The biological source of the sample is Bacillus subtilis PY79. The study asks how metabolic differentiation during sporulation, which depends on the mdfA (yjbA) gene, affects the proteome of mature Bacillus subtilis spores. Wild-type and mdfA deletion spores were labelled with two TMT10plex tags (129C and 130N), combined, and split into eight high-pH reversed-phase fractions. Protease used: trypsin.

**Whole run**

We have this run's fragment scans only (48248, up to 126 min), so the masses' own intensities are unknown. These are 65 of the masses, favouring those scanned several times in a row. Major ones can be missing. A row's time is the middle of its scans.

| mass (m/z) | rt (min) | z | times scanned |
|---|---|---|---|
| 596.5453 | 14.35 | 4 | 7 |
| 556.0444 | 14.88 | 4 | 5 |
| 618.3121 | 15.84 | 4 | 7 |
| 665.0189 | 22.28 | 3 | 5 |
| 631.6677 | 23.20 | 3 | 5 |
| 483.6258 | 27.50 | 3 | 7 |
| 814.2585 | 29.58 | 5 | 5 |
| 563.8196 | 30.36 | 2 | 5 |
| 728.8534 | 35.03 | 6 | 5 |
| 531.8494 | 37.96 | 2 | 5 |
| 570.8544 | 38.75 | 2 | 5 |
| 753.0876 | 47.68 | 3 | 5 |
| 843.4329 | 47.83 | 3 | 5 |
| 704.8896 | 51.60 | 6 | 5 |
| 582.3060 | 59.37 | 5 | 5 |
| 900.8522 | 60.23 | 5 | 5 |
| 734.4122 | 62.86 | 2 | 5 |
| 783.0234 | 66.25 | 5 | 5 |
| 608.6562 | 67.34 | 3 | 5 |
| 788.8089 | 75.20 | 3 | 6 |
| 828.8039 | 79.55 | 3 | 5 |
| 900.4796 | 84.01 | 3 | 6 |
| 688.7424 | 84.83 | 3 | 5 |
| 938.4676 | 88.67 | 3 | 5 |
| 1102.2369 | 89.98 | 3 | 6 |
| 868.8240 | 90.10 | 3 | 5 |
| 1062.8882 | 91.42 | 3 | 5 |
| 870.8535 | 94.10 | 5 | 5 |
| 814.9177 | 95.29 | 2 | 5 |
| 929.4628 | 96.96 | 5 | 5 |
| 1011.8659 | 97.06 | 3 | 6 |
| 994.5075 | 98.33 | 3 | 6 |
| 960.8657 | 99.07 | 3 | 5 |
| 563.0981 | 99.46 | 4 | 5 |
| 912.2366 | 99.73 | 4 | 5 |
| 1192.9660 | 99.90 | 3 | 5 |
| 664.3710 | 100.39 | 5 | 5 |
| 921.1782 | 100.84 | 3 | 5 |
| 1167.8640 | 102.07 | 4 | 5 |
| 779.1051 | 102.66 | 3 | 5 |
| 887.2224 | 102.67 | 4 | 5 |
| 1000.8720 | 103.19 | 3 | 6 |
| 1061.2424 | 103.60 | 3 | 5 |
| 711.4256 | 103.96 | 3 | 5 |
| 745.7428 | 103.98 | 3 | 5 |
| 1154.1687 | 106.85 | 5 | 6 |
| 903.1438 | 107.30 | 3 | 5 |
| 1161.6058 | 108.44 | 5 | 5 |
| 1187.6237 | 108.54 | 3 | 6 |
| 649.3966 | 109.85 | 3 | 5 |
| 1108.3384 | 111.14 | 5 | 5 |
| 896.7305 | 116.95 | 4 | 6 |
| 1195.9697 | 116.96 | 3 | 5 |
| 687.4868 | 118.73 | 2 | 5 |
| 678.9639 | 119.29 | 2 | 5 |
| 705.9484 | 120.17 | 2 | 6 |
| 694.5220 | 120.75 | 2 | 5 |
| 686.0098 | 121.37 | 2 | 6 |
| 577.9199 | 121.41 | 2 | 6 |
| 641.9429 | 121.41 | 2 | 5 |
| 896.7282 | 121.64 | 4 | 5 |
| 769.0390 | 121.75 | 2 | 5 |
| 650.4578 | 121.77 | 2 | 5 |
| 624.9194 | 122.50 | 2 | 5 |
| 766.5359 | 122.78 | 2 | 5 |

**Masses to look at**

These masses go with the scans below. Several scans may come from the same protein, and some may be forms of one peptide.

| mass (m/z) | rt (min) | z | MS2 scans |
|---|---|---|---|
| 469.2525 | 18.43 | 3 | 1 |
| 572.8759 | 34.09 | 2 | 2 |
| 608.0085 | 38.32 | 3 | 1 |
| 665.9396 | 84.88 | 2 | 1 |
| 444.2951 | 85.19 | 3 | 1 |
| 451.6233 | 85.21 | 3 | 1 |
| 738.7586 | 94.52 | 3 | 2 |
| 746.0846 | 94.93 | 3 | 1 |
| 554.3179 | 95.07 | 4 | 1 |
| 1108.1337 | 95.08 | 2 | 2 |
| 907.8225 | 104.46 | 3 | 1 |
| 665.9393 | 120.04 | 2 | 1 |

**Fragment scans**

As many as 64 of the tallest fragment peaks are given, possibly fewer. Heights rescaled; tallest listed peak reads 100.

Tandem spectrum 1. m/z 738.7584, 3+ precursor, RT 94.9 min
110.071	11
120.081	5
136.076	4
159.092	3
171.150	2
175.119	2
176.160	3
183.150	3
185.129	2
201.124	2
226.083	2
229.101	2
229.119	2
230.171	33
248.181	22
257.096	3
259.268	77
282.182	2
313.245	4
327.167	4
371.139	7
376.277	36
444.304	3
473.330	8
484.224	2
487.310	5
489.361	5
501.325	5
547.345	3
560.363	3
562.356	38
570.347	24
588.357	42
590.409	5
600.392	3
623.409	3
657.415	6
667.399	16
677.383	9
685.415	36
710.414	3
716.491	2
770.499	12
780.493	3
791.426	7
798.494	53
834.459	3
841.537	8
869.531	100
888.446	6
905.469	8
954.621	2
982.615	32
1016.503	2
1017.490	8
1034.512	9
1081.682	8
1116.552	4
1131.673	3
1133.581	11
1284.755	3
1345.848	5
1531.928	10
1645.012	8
Annotation:
mz,ion
376.277,y1 +K[TMT6plex]
562.356,y2 +W
677.383,y3 +D
791.426,y4 +N
905.469,y5 +N
1034.512,y6 +E
1133.581,y7 +V
444.304,b2 +[TMT6plex]-TL
501.325,b3 +G
588.357,b4 +S
685.415,b5 +P
798.494,b6 +I
869.531,b7 +A
982.615,b8 +L
1081.682,b9 +V
888.446,y5-NH3
1016.503,y6-H2O
1017.490,y6-NH3
1116.552,y7-NH3
570.347,b4-H2O
667.399,b5-H2O
473.330,a3
560.363,a4
657.415,a5
770.499,a6
841.537,a7
954.621,a8
185.129,int. IA
201.124,int. VE-CO
229.119,int. VE
282.182,int. PIA
159.092,immonium W
230.171,tag ion
Putative peptide: [TMT6plex]-TLGSPIALVVENNDWK[TMT6plex] (very strong)

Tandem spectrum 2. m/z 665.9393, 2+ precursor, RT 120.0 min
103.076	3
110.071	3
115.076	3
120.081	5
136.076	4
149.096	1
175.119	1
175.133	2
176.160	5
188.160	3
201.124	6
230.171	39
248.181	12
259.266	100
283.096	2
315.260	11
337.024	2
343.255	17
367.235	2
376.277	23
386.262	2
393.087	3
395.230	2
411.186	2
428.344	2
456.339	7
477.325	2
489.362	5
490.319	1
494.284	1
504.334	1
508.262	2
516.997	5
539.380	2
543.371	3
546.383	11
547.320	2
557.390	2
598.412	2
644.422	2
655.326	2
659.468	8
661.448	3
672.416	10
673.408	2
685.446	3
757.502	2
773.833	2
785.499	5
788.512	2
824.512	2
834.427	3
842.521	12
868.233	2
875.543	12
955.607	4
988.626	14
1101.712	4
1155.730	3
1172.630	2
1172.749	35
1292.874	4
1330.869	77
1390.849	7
Annotation:
mz,ion
376.277,y1 +K[TMT6plex]
489.362,y2 +I
546.383,y3 +G
659.468,y4 +L
788.512,y5 +E
875.543,y6 +S
988.626,y7 +L
343.255,b1 +[TMT6plex]-I
456.339,b2 +L
543.371,b3 +S
672.416,b4 +E
785.499,b5 +L
842.521,b6 +G
955.607,b7 +I
824.512,b6-H2O
315.260,a1
428.344,a2
644.422,a4
757.502,a5
1330.869,prec
230.171,tag ion
Putative peptide: [TMT6plex]-ILSELGIK[TMT6plex] (very strong)

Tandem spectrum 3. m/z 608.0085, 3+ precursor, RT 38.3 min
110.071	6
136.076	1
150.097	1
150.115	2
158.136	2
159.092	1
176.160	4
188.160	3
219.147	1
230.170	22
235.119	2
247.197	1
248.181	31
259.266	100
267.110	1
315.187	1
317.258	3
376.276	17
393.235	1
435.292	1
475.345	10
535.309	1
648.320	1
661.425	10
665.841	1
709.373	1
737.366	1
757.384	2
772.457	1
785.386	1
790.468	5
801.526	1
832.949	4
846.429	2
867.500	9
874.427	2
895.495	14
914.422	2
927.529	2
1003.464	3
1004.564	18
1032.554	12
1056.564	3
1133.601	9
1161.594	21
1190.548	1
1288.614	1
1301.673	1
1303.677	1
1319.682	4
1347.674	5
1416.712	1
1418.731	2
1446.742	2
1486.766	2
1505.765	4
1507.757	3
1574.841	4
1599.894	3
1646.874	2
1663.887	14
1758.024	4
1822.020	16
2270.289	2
Annotation: none made
Putative peptide: unassigned

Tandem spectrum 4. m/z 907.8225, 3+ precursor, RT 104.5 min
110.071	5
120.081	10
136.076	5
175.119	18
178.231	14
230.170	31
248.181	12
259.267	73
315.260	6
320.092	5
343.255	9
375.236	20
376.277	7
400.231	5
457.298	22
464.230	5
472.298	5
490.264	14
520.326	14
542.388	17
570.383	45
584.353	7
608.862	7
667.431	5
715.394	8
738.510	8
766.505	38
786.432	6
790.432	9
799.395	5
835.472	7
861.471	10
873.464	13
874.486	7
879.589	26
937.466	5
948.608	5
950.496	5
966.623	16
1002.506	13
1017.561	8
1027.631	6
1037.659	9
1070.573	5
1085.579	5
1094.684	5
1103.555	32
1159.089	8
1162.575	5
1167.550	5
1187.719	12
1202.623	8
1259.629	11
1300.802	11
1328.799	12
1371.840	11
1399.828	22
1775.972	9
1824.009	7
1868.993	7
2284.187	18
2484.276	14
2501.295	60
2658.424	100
Annotation: none made
Putative peptide: unidentified

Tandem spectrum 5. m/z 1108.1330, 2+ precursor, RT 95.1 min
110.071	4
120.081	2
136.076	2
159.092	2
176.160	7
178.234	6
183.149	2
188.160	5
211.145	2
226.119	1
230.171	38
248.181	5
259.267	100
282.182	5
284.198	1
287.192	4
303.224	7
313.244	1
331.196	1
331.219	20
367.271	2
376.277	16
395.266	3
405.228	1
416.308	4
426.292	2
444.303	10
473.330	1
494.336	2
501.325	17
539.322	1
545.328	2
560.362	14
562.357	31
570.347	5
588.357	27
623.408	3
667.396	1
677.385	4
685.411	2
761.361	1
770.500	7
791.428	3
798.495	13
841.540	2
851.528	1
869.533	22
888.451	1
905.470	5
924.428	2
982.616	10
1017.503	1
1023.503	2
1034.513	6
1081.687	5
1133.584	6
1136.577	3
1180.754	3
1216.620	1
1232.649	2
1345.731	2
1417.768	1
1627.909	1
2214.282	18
Annotation:
mz,ion
376.277,y1 +K[TMT6plex]
562.357,y2 +W
677.385,y3 +D
791.428,y4 +N
905.470,y5 +N
1034.513,y6 +E
1133.584,y7 +V
1232.649,y8 +V
1345.731,y9 +L
331.219,b1 +[TMT6plex]-T
444.303,b2 +L
501.325,b3 +G
588.357,b4 +S
685.411,b5 +P
798.495,b6 +I
869.533,b7 +A
982.616,b8 +L
1081.687,b9 +V
1180.754,b10 +V
545.328,y2-NH3
888.451,y5-NH3
426.292,b2-H2O
570.347,b4-H2O
667.396,b5-H2O
851.528,b7-H2O
303.224,a1
416.308,a2
473.330,a3
560.362,a4
770.500,a6
841.540,a7
183.149,int. PI-CO
211.145,int. PI
282.182,int. PIA
284.198,int. ALV
395.266,int. PIAL
494.336,int. PIALV
159.092,immonium W
230.171,tag ion
Putative peptide: [TMT6plex]-TLGSPIALVVENNDWK[TMT6plex] at M+1 (very strong)

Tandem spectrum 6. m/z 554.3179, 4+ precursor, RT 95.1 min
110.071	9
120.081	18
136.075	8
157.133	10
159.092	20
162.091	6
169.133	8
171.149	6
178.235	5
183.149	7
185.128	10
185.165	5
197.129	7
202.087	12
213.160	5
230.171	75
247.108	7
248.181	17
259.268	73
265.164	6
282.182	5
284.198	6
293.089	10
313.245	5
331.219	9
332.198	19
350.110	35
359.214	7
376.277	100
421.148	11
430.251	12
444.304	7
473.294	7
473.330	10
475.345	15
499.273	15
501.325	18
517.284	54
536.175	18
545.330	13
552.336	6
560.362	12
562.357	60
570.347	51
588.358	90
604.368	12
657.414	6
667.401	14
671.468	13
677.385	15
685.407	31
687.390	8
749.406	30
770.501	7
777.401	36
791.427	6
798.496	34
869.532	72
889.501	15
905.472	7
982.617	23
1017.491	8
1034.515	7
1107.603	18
The same neutral mass as scan 1, at another charge and at about the same time. Shared peaks include that scan's b7, b8, y1, y2, y3, y4, y5 and y6.
Annotation:
mz,ion
376.277,y1 +K[TMT6plex]
562.357,y2 +W
677.385,y3 +D
791.427,y4 +N
905.472,y5 +N
1034.515,y6 +E
331.219,b1 +[TMT6plex]-T
444.304,b2 +L
501.325,b3 +G
588.358,b4 +S
685.407,b5 +P
798.496,b6 +I
869.532,b7 +A
982.617,b8 +L
545.330,y2-NH3
1017.491,y6-NH3
570.347,b4-H2O
667.401,b5-H2O
473.330,a3
560.362,a4
657.414,a5
770.501,a6
157.133,int. IA-CO
185.128,int. IA
185.165,int. LV-CO
213.160,int. LV
282.182,int. PIA
284.198,int. ALV
159.092,immonium W
230.171,tag ion
Putative peptide: [TMT6plex]-TLGSPIALVVENNDWK[TMT6plex] (very strong)

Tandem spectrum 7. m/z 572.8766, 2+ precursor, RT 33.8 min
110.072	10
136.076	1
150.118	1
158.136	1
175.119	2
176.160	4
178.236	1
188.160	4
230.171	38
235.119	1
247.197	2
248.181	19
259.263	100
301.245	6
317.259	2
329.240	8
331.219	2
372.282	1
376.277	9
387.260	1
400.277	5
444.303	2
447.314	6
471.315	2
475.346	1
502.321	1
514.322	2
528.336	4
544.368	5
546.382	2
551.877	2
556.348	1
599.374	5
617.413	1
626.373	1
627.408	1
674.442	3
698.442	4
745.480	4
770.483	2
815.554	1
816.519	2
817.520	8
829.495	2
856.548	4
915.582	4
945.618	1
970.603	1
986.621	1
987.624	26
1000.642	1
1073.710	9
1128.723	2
Annotation:
mz,ion
376.277,y1 +K[TMT6plex]
447.314,y2 +A
546.382,y3 +V
674.442,y5 +GA
745.480,y6 +A
816.519,y7 +A
329.240,b1 +[TMT6plex]-V
400.277,b2 +A
471.315,b3 +A
528.336,b4 +G
599.374,b5 +A
698.442,b6 +V
301.245,a1
372.282,a2
230.171,tag ion
Putative peptide: [TMT6plex]-VAAGAVAK[TMT6plex] (very strong)

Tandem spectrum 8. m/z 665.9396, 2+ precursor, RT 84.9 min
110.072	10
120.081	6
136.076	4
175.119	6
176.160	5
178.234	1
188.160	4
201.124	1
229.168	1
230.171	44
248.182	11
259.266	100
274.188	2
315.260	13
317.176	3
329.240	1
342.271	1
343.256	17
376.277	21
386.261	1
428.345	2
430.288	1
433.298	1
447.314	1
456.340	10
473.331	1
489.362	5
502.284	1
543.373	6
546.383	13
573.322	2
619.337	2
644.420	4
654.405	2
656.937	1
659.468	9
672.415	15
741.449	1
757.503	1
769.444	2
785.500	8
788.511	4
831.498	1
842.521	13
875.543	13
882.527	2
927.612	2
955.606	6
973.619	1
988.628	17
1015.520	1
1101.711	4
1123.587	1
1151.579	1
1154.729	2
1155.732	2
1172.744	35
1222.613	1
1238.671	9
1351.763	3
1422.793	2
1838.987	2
The same precursor as scan 2, but 35 min earlier. Recurring here: that scan's b7, y1, y2, y3, y4, y5, y6 and y7.
Annotation:
mz,ion
376.277,y1 +K[TMT6plex]
489.362,y2 +I
546.383,y3 +G
659.468,y4 +L
788.511,y5 +E
875.543,y6 +S
988.628,y7 +L
343.256,b1 +[TMT6plex]-I
456.340,b2 +L
543.373,b3 +S
672.415,b4 +E
785.500,b5 +L
842.521,b6 +G
955.606,b7 +I
654.405,b4-H2O
315.260,a1
428.345,a2
644.420,a4
757.503,a5
927.612,a7
656.937,prec-H2O++
230.171,tag ion
Putative peptide: [TMT6plex]-ILSELGIK[TMT6plex] (very strong)

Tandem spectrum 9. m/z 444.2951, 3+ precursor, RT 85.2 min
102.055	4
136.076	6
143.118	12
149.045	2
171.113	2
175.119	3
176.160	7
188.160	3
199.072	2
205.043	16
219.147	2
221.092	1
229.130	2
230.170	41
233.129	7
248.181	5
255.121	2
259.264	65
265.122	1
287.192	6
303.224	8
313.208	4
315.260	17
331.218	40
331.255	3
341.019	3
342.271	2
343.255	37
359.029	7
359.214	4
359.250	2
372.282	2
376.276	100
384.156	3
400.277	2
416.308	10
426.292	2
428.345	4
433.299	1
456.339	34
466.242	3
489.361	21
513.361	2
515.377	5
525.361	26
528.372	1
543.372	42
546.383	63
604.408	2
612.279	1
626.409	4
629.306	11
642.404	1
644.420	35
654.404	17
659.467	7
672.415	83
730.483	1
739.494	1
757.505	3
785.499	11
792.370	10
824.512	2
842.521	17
Same neutral mass as scan 2, in a different charge state, but 35 min earlier. Recurring here: that scan's b3, b4, b5, b6, y1, y2, y3 and y4.
Annotation:
mz,ion
376.276,y1 +K[TMT6plex]
489.361,y2 +I
546.383,y3 +G
659.467,y4 +L
343.255,b1 +[TMT6plex]-I
456.339,b2 +L
543.372,b3 +S
672.415,b4 +E
785.499,b5 +L
842.521,b6 +G
359.250,y1-NH3
528.372,y3-H2O
525.361,b3-H2O
654.404,b4-H2O
824.512,b6-H2O
315.260,a1
428.345,a2
515.377,a3
644.420,a4
757.505,a5
143.118,int. LG-CO
171.113,int. LG
102.055,immonium E
230.170,tag ion
Putative peptide: [TMT6plex]-ILSELGIK[TMT6plex] (very strong)

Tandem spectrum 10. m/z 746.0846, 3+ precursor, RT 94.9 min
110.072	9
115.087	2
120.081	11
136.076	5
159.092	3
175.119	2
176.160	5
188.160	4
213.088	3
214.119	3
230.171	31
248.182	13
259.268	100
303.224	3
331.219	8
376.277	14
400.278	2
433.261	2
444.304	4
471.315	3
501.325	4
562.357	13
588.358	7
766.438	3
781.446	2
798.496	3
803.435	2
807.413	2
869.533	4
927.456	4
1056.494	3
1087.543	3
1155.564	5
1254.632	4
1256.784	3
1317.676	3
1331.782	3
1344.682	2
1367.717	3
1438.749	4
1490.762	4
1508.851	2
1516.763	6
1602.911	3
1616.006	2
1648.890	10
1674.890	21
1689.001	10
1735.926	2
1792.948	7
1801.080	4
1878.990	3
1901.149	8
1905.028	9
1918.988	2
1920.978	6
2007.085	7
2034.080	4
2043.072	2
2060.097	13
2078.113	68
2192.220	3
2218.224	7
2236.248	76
Against scan 1, the neutral mass is about 21.98 Da heavier. Shared peaks include scan 1's b2, b3, b4, b6, b7, y1 and y2. Shifted by that mass: scan 1's y6 to 1056.494, y7 to 1155.564.
Annotation:
mz,ion
376.277,y1 +K[TMT6plex]
562.357,y2 +W
1056.494,y6
1155.564,y7 +V
1254.632,y8 +V
1367.717,y9 +L
1438.749,y10 +A
1648.890,y12 +PI
1735.926,y13 +S
1792.948,y14 +G
331.219,b1 +[TMT6plex]-T
444.304,b2 +L
501.325,b3 +G
588.358,b4 +S
798.496,b6 +PI
869.533,b7 +A
1331.782,b11
1674.890,b14 +NND
303.224,a1
2236.248,prec
159.092,immonium W
230.171,tag ion
Putative peptide: [TMT6plex]-TLGSPIALVVENNDWK[TMT6plex] with a sodium ion in place of a proton (+21.982 Da) (unlocalised) (strong)

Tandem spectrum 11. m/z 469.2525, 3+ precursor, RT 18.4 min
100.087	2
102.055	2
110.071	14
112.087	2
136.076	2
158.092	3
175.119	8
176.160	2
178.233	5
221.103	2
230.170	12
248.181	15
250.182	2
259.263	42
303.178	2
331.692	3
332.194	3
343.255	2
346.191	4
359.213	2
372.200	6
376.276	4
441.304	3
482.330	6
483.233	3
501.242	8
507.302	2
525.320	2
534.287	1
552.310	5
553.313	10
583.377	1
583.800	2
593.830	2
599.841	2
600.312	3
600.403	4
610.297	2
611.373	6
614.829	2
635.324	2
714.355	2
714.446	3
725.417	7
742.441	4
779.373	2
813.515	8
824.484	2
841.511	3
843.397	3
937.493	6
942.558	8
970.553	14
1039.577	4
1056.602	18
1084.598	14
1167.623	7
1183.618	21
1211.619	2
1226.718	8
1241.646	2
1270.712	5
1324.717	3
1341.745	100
Annotation:
mz,ion
175.119,y1 +R
343.255,b1 +[TMT6plex]-I
250.182,b2++ +R
742.441,b4 +EN
841.511,b5 +V
970.553,b6 +E
1084.598,b7 +N
158.092,y1-NH3
372.200,y3-CH4SO
501.242,y4-CH4SO
600.312,y5-CH4SO
714.355,y6-CH4SO
843.397,y7-CH4SO
482.330,b2-NH3
611.373,b3-NH3
725.417,b4-NH3
824.484,b5-NH3
534.287,b7-NH3++
600.403,a3
714.446,a4
813.515,a5
942.558,a6
1056.602,a7
102.055,immonium E
112.087,immonium R-NH3
230.170,tag ion
Putative peptide: [TMT6plex]-IRENVENM[Oxidation]R (very strong)

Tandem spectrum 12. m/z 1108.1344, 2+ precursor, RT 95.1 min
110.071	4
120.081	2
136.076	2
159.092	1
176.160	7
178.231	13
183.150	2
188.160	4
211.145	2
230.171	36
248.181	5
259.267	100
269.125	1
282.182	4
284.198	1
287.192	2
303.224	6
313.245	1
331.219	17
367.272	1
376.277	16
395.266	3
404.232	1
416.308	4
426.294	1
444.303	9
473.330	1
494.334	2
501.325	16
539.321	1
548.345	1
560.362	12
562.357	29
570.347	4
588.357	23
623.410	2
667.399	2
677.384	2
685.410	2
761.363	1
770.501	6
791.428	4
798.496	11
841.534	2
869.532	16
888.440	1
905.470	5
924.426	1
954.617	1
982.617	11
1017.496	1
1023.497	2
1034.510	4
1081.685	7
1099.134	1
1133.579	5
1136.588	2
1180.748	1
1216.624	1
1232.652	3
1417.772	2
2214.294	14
Annotation:
mz,ion
376.277,y1 +K[TMT6plex]
562.357,y2 +W
677.384,y3 +D
791.428,y4 +N
905.470,y5 +N
1034.510,y6 +E
1133.579,y7 +V
1232.652,y8 +V
331.219,b1 +[TMT6plex]-T
444.303,b2 +L
501.325,b3 +G
588.357,b4 +S
685.410,b5 +P
798.496,b6 +I
869.532,b7 +A
982.617,b8 +L
1081.685,b9 +V
1180.748,b10 +V
888.440,y5-NH3
1017.496,y6-NH3
426.294,b2-H2O
570.347,b4-H2O
667.399,b5-H2O
303.224,a1
416.308,a2
473.330,a3
560.362,a4
770.501,a6
841.534,a7
954.617,a8
183.150,int. PI-CO
211.145,int. PI
282.182,int. PIA
284.198,int. ALV
395.266,int. PIAL
494.334,int. PIALV
159.092,immonium W
230.171,tag ion
Putative peptide: [TMT6plex]-TLGSPIALVVENNDWK[TMT6plex] at M+1 (very strong)

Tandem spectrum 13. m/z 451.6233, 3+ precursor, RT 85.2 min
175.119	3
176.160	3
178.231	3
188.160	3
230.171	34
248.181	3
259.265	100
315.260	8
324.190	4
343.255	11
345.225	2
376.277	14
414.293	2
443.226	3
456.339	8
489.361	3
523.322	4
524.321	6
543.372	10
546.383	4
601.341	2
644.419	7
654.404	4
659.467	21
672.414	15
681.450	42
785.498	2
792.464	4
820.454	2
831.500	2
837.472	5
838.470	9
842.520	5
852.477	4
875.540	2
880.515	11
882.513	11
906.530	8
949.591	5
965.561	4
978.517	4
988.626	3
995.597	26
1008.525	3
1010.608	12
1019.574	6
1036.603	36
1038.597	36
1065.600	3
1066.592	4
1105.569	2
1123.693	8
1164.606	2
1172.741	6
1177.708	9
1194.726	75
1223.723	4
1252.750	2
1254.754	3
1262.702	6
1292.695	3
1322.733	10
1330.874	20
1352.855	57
Annotation:
mz,ion
376.277,y1 +K[TMT6plex]
489.361,y2 +I
546.383,y3 +G
659.467,y4 +L
1010.608,y7 +LSE[Cation:Na]
343.255,b1 +[TMT6plex]-I
456.339,b2 +L
543.372,b3 +S
315.260,a1
1352.855,prec
230.171,tag ion
Putative peptide: [TMT6plex]-ILSELGIK[TMT6plex] plus a sodium ion in place of a proton (+21.982 Da), site not determined (weak)

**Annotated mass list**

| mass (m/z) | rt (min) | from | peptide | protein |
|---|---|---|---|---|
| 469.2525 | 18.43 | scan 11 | [TMT6plex]-IRENVENM[Oxidation]R | aroC |
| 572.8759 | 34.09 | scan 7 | [TMT6plex]-VAAGAVAK[TMT6plex] | aroC |
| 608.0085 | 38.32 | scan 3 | unlabelled | - |
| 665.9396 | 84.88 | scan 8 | [TMT6plex]-ILSELGIK[TMT6plex] | aroC |
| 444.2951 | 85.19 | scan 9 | [TMT6plex]-ILSELGIK[TMT6plex] | aroC |
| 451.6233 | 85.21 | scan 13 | [TMT6plex]-ILSELGIK[TMT6plex] with a sodium ion in place of a proton (+21.982 Da) (unlocalised) (only a guess) | aroC, if the peptide is right |
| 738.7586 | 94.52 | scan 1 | [TMT6plex]-TLGSPIALVVENNDWK[TMT6plex] | aroC |
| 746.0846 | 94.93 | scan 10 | [TMT6plex]-TLGSPIALVVENNDWK[TMT6plex] with a sodium ion in place of a proton (+21.982 Da) (unlocalised) | aroC |
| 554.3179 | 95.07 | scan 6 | [TMT6plex]-TLGSPIALVVENNDWK[TMT6plex] | aroC |
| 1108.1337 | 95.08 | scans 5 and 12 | [TMT6plex]-TLGSPIALVVENNDWK[TMT6plex] at M+1 | aroC |
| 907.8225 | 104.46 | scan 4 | unlabelled | - |
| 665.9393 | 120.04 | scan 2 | [TMT6plex]-ILSELGIK[TMT6plex] | aroC |

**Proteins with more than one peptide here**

- Scans 1, 2, 5, 6, 7, 8, 9, 10, 11 and 12: 4 peptides of Chorismate synthase (aroC, P31104). These scans cover residues 67-82, 142-149, 151-158 and 376-384 of its 390 residues. Scan 13 may belong here too.